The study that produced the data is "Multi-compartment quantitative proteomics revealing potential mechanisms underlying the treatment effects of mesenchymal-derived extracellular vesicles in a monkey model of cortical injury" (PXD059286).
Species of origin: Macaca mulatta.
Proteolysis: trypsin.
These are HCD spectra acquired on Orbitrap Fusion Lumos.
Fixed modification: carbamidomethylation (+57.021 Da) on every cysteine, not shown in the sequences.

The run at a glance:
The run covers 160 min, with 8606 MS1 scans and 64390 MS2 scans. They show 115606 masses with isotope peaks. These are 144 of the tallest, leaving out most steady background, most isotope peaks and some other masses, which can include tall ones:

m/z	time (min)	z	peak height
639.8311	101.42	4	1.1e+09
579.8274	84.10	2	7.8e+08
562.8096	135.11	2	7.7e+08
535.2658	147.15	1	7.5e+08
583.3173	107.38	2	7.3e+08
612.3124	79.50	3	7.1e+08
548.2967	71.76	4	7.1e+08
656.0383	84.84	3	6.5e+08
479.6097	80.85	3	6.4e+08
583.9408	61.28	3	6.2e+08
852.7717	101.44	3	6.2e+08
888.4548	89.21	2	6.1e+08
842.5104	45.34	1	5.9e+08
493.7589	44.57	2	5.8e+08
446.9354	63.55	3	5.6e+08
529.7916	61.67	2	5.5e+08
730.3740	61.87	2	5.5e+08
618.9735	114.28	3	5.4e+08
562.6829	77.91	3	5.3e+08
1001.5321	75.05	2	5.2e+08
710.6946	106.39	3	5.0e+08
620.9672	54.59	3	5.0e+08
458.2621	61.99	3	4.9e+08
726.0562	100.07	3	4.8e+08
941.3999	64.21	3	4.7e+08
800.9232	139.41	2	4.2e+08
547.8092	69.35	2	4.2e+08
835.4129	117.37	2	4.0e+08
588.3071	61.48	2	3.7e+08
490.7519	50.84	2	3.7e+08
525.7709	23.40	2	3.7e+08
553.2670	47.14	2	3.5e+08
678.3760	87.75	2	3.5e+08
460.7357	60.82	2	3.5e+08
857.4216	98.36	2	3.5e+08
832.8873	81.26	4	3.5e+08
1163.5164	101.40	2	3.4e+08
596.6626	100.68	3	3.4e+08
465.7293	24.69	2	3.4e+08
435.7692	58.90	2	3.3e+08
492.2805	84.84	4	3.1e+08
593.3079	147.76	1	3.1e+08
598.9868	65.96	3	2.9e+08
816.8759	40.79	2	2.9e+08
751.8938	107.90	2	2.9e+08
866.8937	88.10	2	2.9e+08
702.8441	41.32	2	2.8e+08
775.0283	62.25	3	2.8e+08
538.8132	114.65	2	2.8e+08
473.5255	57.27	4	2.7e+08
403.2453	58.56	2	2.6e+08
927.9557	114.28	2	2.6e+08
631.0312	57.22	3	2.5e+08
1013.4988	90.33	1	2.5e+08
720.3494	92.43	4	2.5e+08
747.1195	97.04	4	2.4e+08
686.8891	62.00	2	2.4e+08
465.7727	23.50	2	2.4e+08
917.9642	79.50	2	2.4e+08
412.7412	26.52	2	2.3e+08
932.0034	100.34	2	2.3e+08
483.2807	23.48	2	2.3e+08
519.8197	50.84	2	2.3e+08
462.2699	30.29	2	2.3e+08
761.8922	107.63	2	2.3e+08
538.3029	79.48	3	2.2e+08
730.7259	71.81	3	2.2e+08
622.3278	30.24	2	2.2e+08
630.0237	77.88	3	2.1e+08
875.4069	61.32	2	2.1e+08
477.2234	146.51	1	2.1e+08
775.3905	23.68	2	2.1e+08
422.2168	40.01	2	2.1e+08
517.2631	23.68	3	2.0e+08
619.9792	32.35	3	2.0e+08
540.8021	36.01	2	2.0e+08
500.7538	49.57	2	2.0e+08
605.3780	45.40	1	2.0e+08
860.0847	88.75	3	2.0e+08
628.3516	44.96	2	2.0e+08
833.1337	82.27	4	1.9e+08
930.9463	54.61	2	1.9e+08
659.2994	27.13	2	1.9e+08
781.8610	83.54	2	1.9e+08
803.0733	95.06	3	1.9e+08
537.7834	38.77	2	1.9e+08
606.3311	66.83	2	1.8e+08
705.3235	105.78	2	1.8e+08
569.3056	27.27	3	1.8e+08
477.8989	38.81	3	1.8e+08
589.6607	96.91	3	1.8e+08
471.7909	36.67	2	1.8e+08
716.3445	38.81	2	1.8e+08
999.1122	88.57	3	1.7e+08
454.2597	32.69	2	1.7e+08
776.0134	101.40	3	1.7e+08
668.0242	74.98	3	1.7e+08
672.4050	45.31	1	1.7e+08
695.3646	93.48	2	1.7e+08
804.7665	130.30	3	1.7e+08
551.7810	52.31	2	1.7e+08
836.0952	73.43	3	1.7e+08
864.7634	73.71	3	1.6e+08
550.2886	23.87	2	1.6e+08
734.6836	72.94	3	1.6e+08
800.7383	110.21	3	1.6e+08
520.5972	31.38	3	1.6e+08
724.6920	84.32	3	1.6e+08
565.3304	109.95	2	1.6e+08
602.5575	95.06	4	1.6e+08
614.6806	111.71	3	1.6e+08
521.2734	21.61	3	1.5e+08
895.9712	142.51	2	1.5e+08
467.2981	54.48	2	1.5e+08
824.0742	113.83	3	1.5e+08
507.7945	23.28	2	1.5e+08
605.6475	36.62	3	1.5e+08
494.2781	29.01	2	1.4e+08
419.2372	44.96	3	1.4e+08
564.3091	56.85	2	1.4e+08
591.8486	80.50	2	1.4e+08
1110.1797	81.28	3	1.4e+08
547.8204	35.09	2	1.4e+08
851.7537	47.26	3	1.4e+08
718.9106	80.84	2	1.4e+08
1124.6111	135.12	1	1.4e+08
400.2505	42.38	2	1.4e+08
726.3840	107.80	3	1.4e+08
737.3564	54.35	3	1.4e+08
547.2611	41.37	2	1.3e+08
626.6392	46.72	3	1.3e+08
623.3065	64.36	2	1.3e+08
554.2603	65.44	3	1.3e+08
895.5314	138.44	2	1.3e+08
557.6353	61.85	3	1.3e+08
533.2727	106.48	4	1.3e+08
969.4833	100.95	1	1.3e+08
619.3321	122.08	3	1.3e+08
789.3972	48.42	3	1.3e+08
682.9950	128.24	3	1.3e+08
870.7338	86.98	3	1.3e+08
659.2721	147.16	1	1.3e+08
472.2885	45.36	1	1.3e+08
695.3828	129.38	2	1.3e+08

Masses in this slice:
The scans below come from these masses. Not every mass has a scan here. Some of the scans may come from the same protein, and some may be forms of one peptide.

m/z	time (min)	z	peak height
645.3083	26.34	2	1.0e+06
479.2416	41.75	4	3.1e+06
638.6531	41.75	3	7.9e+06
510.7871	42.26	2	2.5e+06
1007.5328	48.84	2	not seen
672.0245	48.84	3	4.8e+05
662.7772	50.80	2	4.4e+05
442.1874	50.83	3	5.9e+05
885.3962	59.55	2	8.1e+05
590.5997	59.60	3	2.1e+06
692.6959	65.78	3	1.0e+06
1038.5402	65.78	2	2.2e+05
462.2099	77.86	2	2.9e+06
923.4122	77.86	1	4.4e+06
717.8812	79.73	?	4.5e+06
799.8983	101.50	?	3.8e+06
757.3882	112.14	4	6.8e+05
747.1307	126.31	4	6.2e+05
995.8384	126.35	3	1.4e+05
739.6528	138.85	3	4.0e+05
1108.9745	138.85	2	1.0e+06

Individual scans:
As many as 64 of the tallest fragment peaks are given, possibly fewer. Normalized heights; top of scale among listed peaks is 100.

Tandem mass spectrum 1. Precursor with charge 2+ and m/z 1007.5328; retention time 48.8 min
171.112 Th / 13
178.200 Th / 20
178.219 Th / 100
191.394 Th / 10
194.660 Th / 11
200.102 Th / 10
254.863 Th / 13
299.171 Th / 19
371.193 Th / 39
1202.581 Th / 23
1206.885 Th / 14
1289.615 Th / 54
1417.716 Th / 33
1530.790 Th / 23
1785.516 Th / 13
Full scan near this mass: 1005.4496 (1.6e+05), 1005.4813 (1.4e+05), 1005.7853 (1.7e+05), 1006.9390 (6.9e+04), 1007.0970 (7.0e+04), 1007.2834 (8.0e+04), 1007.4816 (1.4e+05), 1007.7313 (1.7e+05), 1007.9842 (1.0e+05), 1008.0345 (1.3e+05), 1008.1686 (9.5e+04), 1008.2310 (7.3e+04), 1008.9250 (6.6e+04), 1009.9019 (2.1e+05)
ID: IEQIIKSGSDEVQVGQQR
Reliability: strong, 90%
Also possible: none
From: Complement C3 (C3, H9EXI6)
Assignments: 1289.615 [y_12] | 371.193 [b_3] | 1417.716 [y_13] | 1202.581 [y_11] | 1530.790 [y_14]

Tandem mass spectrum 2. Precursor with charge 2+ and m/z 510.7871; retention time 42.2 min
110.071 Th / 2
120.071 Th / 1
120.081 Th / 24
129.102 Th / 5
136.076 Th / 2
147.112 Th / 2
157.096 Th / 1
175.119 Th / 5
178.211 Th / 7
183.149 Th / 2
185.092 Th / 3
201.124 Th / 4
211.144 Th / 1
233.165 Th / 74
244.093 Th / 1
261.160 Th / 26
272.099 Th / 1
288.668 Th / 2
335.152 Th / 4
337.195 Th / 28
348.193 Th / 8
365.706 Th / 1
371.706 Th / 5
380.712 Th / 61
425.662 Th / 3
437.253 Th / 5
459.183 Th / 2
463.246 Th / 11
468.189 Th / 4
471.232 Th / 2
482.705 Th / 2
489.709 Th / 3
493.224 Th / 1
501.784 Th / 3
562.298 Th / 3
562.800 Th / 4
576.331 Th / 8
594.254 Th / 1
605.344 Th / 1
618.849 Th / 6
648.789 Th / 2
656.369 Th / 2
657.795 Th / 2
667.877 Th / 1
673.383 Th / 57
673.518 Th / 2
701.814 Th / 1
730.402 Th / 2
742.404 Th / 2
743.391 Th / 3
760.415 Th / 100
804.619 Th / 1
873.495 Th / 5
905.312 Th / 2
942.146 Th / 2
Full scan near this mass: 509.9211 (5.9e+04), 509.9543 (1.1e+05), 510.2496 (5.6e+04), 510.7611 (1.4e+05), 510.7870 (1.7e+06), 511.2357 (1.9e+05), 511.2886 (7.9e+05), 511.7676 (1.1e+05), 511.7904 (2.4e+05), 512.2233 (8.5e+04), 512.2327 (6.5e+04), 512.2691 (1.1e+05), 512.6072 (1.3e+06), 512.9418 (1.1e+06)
ID: FISPIKCR
Reliability: very strong, 99%
Also possible: none
From: Complement C3 (C3, H9EXI6)
Assignments: 760.415 [y_6] | 233.165 [a_2] | 380.712 [y_6(2+)] | 673.383 [y_5] | 337.195 [y_5(2+)] | 261.160 [b_2] | 120.081 [immonium F] | 463.246 [y_3] | 576.331 [y_4] | 348.193 [b_3] | 371.706 [y_6-H2O(2+)] | 437.253 [y_7(2+)] | 175.119 [y_1] | 873.495 [y_7] | 201.124 [IS internal] | 335.152 [y_2] | 743.391 [y_6-NH3] | 185.092 [SP internal] | 501.784 [precursor-H2O(2+)] | 742.404 [y_6-H2O] | 288.668 [y_4(2+)] | 183.149 [PI-CO internal] | 157.096 [SP-CO internal] | 211.144 [PI internal]

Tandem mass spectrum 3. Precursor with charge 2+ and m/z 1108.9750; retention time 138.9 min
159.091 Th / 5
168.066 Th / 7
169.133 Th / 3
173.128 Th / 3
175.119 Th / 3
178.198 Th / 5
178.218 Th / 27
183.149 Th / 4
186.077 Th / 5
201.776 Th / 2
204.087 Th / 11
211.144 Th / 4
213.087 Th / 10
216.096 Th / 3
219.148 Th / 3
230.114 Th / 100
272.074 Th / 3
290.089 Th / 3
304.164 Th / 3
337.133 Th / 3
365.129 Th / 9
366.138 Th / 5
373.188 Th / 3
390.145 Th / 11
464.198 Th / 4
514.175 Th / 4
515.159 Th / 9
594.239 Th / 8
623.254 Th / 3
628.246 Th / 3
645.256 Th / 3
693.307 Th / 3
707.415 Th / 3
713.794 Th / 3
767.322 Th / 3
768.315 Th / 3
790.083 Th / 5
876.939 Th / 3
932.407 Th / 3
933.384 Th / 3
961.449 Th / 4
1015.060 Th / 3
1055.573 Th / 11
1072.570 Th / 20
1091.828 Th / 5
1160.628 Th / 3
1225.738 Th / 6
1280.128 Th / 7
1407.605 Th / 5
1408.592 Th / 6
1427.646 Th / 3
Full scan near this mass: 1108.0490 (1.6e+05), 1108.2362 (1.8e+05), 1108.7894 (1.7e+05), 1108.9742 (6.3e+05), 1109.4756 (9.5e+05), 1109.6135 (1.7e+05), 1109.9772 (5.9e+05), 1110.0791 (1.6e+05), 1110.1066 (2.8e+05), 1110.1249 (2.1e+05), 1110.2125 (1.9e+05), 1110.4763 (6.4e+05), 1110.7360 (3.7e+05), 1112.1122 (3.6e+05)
ID: QCQDLGTFTENMVVFGCPN
Reliability: strong, 90%
Also possible: none
From: Complement C3 (C3, H9EXI6)
Assignments: 230.114 [y_2] | 390.145 [y_3] | 213.087 [y_2-NH3] | 365.129 [FGC internal] | 515.159 [b_4-NH3] | 594.239 [y_5] | 464.198 [VFGC internal] | 514.175 [b_4-H2O] | 645.256 [b_5] | 932.407 [b_8-H2O] | 628.246 [b_5-NH3] | 933.384 [b_8-NH3] | 304.164 [VFG internal] | 693.307 [y_6] | 272.074 [b_2-NH3]

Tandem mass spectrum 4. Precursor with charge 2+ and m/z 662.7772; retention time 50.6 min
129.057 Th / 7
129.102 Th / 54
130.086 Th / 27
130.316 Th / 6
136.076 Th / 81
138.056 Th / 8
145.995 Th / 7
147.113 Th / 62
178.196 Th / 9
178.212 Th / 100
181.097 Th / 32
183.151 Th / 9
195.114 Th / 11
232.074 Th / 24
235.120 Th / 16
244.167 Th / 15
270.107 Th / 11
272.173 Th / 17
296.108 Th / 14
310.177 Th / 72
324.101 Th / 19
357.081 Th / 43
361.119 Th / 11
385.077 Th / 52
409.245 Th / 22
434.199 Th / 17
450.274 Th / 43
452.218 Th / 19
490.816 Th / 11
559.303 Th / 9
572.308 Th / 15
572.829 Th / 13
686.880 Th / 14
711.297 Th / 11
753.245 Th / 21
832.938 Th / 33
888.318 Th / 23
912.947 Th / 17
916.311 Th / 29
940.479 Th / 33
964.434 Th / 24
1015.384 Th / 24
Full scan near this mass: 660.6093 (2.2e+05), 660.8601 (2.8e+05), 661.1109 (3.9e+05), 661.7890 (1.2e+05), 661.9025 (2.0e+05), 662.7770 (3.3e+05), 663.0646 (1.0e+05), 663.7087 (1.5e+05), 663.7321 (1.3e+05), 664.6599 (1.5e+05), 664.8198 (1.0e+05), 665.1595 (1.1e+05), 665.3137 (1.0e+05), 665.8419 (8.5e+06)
ID: ACEPGVDYVYK and an aluminium ion in place of three protons (+23.958 Da), position not fixed by the fragments
Reliability: strong, 90%
Also possible: none
From: Complement C3 (C3, H9EXI6)
Assignments: 136.076 [immonium Y] | 310.177 [y_2] | 147.113 [y_1] | 129.102 [y_1-H2O] | 916.311 [b_8] | 130.086 [y_1-NH3] | 232.074 [b_2] | 964.434 [y_8] | 1015.384 [b_9] | 888.318 [a_8] | 409.245 [y_3] | 753.245 [b_7] | 434.199 [y_7(2+)] | 572.308 [y_4] | 711.297 [y_5] | 361.119 [b_3]

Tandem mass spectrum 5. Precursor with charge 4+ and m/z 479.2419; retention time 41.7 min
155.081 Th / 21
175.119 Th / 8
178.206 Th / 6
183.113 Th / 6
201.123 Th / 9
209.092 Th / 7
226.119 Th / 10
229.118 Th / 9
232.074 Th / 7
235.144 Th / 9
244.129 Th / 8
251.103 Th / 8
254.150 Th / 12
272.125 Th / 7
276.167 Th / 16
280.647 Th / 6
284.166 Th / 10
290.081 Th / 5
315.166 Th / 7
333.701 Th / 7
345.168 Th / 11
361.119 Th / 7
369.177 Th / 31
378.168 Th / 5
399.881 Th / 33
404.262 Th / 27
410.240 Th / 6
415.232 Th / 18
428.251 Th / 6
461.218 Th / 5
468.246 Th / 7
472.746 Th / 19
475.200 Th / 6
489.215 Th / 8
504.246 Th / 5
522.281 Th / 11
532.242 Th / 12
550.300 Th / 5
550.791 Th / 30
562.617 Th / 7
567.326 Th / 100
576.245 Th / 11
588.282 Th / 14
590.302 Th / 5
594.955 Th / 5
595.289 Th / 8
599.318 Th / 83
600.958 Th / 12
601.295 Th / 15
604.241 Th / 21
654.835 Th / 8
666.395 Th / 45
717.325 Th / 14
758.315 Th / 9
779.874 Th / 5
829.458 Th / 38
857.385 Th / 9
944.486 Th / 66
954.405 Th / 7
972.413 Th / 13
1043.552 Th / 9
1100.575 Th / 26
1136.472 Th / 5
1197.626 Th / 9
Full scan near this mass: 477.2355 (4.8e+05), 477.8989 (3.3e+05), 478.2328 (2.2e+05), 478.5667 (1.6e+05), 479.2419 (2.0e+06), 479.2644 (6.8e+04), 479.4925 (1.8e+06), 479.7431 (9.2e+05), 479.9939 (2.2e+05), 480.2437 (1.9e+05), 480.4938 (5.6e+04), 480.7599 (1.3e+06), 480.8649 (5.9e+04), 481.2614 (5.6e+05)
ID: LDKACEPGVDYVYKTR
Reliability: very strong, 99%
Also possible: none
From: Complement C3 (C3, H9EXI6)
Assignments: 567.326 [y_4] | 599.318 [y_10(2+)] | 944.486 [y_7] | 666.395 [y_5] | 829.458 [y_6] | 399.881 [y_10(3+)] | 369.177 [PGVD internal] | 550.791 [y_9(2+)] | 404.262 [y_3] | 1100.575 [y_9] | 155.081 [PG internal] | 472.746 [y_7(2+)] | 415.232 [y_6(2+)] | 276.167 [y_2] | 601.295 [y_15(3+) iso1] | 717.325 [b_6] | 588.282 [b_5] | 532.242 [PGVDY internal] | 600.958 [y_15(3+)] | 254.150 [PGV internal] | 522.281 [y_8(2+)] | 284.166 [y_4(2+)] | 229.118 [b_2] | 1043.552 [y_8] | 201.123 [a_2] | 1197.626 [y_10] | 244.129 [DK internal] | 654.835 [y_11-H2O(2+)] | 175.119 [y_1] | 489.215 [KACE internal] | 333.701 [y_5(2+)] | 232.074 [AC internal] | 315.166 [DKA internal] | 361.119 [ACE internal] | 272.125 [GVD internal] | 562.617 [y_14(3+)] | 410.240 [b_4-H2O] | 475.200 [DKAC internal] | 428.251 [b_4] | 378.168 [VDY internal] | 290.081 [CE internal] | 550.300 [y_4-NH3]

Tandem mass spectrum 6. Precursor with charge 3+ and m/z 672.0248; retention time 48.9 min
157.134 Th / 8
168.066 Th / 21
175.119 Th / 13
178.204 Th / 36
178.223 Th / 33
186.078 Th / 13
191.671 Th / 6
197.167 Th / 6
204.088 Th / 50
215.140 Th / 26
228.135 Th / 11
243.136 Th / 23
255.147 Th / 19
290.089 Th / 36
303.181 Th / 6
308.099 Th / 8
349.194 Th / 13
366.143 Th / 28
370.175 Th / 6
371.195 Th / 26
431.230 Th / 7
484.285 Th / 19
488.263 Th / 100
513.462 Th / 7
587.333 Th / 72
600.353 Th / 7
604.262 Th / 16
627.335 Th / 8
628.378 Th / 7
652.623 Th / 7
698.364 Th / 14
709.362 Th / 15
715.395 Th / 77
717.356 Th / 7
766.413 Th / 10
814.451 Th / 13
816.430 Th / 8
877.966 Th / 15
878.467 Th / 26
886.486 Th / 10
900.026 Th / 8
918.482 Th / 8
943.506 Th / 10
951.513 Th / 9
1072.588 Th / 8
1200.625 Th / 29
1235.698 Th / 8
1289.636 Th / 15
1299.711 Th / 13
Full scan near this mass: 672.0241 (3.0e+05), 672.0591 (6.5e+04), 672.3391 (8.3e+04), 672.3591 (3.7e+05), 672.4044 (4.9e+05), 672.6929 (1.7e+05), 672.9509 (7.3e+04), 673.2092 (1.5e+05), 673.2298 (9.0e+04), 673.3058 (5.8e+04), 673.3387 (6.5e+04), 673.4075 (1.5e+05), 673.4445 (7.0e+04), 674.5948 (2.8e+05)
ID: IEQIIKSGSDEVQVGQQR
Reliability: very strong, 99%
Also possible: none
From: Complement C3 (C3, H9EXI6)
Assignments: 488.263 [y_4] | 715.395 [y_6] | 587.333 [y_5] | 1200.625 [b_11] | 371.195 [b_3] | 878.467 [y_16-NH3(2+) iso1] | 215.140 [a_2] | 243.136 [b_2] | 484.285 [b_4] | 709.362 [y_13(2+)] | 1289.636 [y_12] | 877.966 [y_16-NH3(2+)] | 698.364 [y_6-NH3] | 175.119 [y_1] | 814.451 [y_7] | 1299.711 [b_12] | 228.135 [VQ internal] | 943.506 [y_8] | 886.486 [y_16(2+)] | 431.230 [y_3] | 303.181 [y_2]

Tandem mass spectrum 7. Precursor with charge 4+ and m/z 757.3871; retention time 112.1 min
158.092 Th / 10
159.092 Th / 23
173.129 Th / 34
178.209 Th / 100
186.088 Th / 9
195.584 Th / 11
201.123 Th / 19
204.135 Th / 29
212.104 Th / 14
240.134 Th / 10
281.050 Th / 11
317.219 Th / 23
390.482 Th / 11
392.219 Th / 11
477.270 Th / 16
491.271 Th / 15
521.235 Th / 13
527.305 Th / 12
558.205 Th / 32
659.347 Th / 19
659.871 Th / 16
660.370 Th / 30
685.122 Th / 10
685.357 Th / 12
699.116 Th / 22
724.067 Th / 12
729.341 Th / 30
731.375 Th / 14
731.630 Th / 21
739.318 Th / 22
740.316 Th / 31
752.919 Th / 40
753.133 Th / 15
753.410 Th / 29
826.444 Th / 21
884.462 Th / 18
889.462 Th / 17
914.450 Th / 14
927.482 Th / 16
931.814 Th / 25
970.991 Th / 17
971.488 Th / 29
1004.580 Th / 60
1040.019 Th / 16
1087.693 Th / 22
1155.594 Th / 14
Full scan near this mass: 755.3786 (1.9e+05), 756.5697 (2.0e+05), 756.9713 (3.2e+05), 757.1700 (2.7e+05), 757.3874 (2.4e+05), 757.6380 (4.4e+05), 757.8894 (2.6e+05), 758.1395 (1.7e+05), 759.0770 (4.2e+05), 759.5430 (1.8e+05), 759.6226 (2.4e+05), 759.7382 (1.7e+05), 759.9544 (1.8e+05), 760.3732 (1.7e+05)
ID: GKHYLMWGLSSDFWGEKPNLSYIIGK
Reliability: strong, 90%
Also possible: none
From: Complement C3 (C3, H9EXI6)
Assignments: 1004.580 [y_9] | 752.919 [y_13(2+)] | 204.135 [y_2] | 971.488 [y_17(2+) iso1] | 159.092 [immonium W] | 317.219 [y_3] | 826.444 [y_14(2+)] | 970.991 [y_17(2+)] | 927.482 [y_16(2+)] | 659.871 [y_12(2+)] | 477.270 [LSYI internal] | 753.133 [precursor-NH3(4+)] | 1155.594 [b_10-H2O] | 685.357 [y_18(3+)]

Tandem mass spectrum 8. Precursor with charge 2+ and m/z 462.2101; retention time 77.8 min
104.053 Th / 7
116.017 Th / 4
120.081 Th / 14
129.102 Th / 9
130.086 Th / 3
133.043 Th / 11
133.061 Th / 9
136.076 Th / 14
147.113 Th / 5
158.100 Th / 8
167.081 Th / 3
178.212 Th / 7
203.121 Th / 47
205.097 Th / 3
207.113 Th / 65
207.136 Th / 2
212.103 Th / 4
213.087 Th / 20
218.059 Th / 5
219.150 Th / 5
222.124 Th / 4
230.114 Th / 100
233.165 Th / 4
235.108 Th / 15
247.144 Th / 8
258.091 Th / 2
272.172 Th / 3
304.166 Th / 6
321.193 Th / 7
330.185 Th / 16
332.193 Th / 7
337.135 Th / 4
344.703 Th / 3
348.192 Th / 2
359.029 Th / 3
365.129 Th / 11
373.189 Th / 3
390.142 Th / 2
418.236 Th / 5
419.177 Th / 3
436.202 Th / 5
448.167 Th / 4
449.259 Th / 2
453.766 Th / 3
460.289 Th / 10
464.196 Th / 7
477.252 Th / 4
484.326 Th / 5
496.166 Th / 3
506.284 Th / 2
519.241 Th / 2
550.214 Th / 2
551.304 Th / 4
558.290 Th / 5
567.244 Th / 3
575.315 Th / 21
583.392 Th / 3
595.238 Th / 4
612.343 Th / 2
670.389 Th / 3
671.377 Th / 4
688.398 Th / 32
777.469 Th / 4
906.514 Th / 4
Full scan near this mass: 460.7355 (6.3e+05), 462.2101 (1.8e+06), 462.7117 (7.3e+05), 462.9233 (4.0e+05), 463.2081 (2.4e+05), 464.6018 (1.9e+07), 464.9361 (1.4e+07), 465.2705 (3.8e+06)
ID: MVVFGCPN
Reliability: very strong, 98%
Also possible: none
From: Complement C3 (C3, H9EXI6)
Assignments: 230.114 [y_2] | 203.121 [a_2] | 213.087 [y_2-NH3] | 330.185 [b_3] | 120.081 [immonium F] | 365.129 [FGC internal] | 133.043 [immonium C(cam)] | 133.061 [y_1] | 464.196 [VFGC internal] | 104.053 [immonium M] | 304.166 [VFG internal] | 212.103 [y_2-H2O] | 477.252 [b_4] | 390.142 [y_3] | 449.259 [a_4]

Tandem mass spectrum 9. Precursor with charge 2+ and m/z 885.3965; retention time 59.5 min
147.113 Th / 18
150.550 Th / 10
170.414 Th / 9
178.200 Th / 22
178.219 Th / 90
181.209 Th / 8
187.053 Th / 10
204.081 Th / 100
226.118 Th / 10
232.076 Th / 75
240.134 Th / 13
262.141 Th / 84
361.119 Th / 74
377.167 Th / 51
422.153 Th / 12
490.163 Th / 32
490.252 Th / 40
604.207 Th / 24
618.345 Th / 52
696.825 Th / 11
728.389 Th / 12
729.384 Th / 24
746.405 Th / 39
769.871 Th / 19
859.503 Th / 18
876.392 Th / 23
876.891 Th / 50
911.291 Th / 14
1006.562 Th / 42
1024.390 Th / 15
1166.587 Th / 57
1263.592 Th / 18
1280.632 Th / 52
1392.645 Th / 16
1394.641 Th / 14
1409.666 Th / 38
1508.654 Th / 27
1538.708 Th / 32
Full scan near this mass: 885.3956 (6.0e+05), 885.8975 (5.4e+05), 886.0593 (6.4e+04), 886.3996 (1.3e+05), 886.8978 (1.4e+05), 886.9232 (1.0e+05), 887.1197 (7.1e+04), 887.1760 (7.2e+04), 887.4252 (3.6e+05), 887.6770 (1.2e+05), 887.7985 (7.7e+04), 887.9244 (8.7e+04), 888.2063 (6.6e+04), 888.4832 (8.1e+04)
ID: CAEENCFIQKLDDK
Reliability: very strong, 99%
Also possible: none
From: Complement C3 (C3, H9EXI6)
Assignments: 204.081 [a_2] | 262.141 [y_2] | 232.076 [b_2] | 361.119 [b_3] | 1166.587 [y_9] | 1280.632 [y_10] | 618.345 [y_5] | 377.167 [y_3] | 876.891 [precursor-NH3(2+)] | 1006.562 [y_8] | 490.252 [y_4] | 746.405 [y_6] | 1409.666 [y_11] | 490.163 [b_4] | 1538.708 [y_12] | 1508.654 [b_12] | 604.207 [b_5] | 729.384 [y_6-NH3] | 876.392 [precursor-H2O(2+)] | 769.871 [y_12(2+)] | 147.113 [y_1] | 1263.592 [y_10-NH3] | 859.503 [y_7] | 1392.645 [y_11-NH3] | 1024.390 [b_8] | 911.291 [b_7] | 728.389 [y_6-H2O] | 422.153 [NCF internal] | 696.825 [y_11-NH3(2+)]

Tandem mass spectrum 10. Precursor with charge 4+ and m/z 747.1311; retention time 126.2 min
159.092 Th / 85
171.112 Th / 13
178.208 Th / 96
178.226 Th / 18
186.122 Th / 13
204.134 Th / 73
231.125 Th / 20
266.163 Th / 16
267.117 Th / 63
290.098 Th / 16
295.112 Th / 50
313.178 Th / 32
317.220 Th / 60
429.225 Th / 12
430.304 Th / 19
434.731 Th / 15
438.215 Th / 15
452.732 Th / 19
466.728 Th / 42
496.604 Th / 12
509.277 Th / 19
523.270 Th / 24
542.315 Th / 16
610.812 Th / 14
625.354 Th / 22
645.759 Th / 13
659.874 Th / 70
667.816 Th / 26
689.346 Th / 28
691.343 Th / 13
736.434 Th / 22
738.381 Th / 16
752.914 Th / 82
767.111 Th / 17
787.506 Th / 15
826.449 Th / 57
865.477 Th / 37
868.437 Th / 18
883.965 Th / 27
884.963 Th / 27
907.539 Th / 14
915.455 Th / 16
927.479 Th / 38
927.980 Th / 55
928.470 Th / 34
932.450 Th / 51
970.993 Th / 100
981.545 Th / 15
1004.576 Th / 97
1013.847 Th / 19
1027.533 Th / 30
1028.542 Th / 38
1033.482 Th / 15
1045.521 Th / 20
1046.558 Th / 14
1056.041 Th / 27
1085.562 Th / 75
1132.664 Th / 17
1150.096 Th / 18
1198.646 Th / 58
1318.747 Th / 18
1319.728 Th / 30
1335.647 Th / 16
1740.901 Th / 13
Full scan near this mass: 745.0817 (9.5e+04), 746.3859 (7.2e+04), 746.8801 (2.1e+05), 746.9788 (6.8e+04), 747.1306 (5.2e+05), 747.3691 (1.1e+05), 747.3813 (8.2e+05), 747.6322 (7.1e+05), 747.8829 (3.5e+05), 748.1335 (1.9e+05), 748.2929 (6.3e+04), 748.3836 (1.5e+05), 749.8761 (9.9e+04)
Against scan 7, the neutral mass is about 41.02 Da lighter. Recurring here: that scan's y_2, y_3, y_9, y_12(2+), y_13(2+), y_14(2+), y_16(2+) and y_17(2+).
ID: KHYLM[+15.9949]WGLSSDFWGEKPNLSYIIGK
Reliability: very strong, 99%
Also possible: none
From: Complement C3 (C3, H9EXI6)
Assignments: 970.993 [y_17(2+)] | 1004.576 [y_9] | 159.092 [immonium W] | 752.914 [y_13(2+)] | 204.134 [y_2] | 659.874 [y_12(2+)] | 317.220 [y_3] | 826.449 [y_14(2+)] | 927.980 [y_16(2+) iso1] | 932.450 [b_7] | 466.728 [b_7(2+)] | 927.479 [y_16(2+)] | 1027.533 [y_18(2+)] | 689.346 [b_5] | 883.965 [y_15(2+)] | 1056.041 [y_19(2+)] | 667.816 [b_11(2+)] | 523.270 [b_8(2+)] | 1045.521 [b_8] | 430.304 [y_4] | 1318.747 [y_12] | 1132.664 [y_10] | 266.163 [b_2] | 290.098 [SSD internal] | 542.315 [b_4] | 438.215 [b_6(2+)] | 907.539 [y_8] | 171.112 [GL internal] | 429.225 [b_3]

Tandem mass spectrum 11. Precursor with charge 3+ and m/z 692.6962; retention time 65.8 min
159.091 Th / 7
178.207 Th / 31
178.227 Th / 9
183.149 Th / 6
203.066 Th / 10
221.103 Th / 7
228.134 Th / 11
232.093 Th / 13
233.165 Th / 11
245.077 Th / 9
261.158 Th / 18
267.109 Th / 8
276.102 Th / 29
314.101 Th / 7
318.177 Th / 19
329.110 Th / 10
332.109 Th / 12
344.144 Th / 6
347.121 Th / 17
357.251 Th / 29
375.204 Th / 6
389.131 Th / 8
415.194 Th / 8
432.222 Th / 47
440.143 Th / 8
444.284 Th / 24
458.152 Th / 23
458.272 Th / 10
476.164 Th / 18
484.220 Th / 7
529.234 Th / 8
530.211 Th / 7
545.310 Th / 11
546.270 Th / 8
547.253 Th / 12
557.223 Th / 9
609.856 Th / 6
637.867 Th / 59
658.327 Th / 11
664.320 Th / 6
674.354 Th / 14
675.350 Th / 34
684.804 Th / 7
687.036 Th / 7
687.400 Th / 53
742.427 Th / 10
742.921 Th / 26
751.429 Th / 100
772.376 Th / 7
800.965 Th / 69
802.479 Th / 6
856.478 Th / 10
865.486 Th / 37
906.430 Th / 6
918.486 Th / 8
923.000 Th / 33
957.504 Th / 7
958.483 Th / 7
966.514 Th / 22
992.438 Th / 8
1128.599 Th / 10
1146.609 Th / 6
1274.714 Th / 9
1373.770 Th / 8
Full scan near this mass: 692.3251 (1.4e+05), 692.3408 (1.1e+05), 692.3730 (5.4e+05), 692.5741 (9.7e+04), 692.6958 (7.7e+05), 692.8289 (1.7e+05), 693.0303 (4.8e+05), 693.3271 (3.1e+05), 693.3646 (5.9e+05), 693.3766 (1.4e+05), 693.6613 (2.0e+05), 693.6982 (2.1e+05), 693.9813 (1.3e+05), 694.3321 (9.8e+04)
ID: SGSDEVQVGQQRTFISPIK
Reliability: very strong, 99%
Also possible: none
From: Complement C3 (C3, H9EXI6)
Assignments: 751.429 [y_13(2+)] | 800.965 [y_14(2+)] | 637.867 [y_11(2+)] | 687.400 [y_12(2+)] | 865.486 [y_15(2+)] | 923.000 [y_16(2+)] | 357.251 [y_3] | 742.921 [y_13-NH3(2+)] | 444.284 [y_4] | 458.152 [b_5-H2O] | 966.514 [y_17(2+)] | 476.164 [b_5] | 347.121 [b_4] | 232.093 [b_3] | 332.109 [SDE internal] | 228.134 [VQ internal] | 856.478 [y_15-H2O(2+)] | 742.427 [y_13-H2O(2+)] | 203.066 [SD internal] | 329.110 [b_4-H2O] | 557.223 [b_6-H2O] | 245.077 [DE internal] | 1274.714 [y_11] | 389.131 [GSDE internal] | 957.504 [y_17-H2O(2+)] | 314.101 [SDE-H2O internal] | 344.144 [DEV internal]

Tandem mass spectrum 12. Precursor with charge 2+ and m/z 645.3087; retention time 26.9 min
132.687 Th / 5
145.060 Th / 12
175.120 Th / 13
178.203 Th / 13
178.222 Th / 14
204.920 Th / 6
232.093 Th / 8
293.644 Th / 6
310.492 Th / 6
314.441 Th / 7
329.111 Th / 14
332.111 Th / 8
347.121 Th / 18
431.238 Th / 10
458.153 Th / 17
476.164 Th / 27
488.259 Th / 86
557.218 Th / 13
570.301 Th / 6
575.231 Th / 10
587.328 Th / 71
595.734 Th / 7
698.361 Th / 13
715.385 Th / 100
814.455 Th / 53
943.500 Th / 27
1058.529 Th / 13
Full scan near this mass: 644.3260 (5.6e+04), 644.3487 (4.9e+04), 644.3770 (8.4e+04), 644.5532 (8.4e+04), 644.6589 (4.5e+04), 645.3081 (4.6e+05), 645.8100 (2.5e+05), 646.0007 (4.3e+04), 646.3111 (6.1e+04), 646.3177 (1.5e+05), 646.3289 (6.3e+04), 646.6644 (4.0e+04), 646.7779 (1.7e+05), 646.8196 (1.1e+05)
Relative to scan 6, this peptide measures about 724.45 Da lighter. The peaks in common include that scan's y_1, y_3, y_4, y_5, y_6, y_7 and y_8. Moved by the same mass: scan 6's b_11 to 476.164 (b_5 here).
ID: SGSDEVQVGQQR
Reliability: very strong, 99%
Also possible: none
From: Complement C3 (C3, H9EXI6)
Assignments: 715.385 [y_6] | 488.259 [y_4] | 587.328 [y_5] | 814.455 [y_7] | 476.164 [b_5] | 943.500 [y_8] | 347.121 [b_4] | 458.153 [b_5-H2O] | 329.111 [b_4-H2O] | 557.218 [b_6-H2O] | 698.361 [y_6-NH3] | 1058.529 [y_9] | 175.120 [y_1] | 145.060 [b_2] | 431.238 [y_3] | 575.231 [b_6] | 332.111 [SDE internal] | 232.093 [b_3] | 570.301 [y_5-NH3]

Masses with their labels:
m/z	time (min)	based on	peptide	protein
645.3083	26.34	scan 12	SGSDEVQVGQQR	Complement C3 (H9EXI6)
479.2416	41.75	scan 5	LDKACEPGVDYVYKTR	Complement C3 (H9EXI6)
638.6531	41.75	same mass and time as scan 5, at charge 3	LDKACEPGVDYVYKTR	Complement C3 (H9EXI6)
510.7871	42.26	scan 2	FISPIKCR	Complement C3 (H9EXI6)
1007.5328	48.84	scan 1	IEQIIKSGSDEVQVGQQR	Complement C3 (H9EXI6)
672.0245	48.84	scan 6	IEQIIKSGSDEVQVGQQR	Complement C3 (H9EXI6)
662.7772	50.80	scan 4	ACEPGVDYVYK + an aluminium ion in place of three protons (+23.958 Da) (site open)	Complement C3 (H9EXI6)
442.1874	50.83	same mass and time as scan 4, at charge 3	ACEPGVDYVYK plus an aluminium ion in place of three protons (+23.958 Da), site not determined	Complement C3 (H9EXI6)
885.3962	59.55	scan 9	CAEENCFIQKLDDK	Complement C3 (H9EXI6)
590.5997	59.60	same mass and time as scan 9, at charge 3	CAEENCFIQKLDDK	Complement C3 (H9EXI6)
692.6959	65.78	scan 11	SGSDEVQVGQQRTFISPIK	Complement C3 (H9EXI6)
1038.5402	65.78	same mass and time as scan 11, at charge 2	SGSDEVQVGQQRTFISPIK	Complement C3 (H9EXI6)
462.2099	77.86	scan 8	MVVFGCPN	Complement C3 (H9EXI6)
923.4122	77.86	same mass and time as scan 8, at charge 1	MVVFGCPN	Complement C3 (H9EXI6)
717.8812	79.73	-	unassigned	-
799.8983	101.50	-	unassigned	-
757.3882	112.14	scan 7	GKHYLMWGLSSDFWGEKPNLSYIIGK	Complement C3 (H9EXI6)
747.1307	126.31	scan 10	KHYLM[+15.9949]WGLSSDFWGEKPNLSYIIGK	Complement C3 (H9EXI6)
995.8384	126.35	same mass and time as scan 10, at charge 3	KHYLM[+15.9949]WGLSSDFWGEKPNLSYIIGK	Complement C3 (H9EXI6)
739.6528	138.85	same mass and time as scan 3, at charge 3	QCQDLGTFTENMVVFGCPN	Complement C3 (H9EXI6)
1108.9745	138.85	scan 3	QCQDLGTFTENMVVFGCPN	Complement C3 (H9EXI6)

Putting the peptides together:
- Scans 1, 2, 3, 4, 5, 6, 7, 8, 9, 10, 11 and 12: 11 peptides of Complement C3 (C3, H9EXI6). These scans cover residues 1513-1526, 1533-1548, 1565-1591, 1599-1624 and 1645-1663 of its 1663 residues.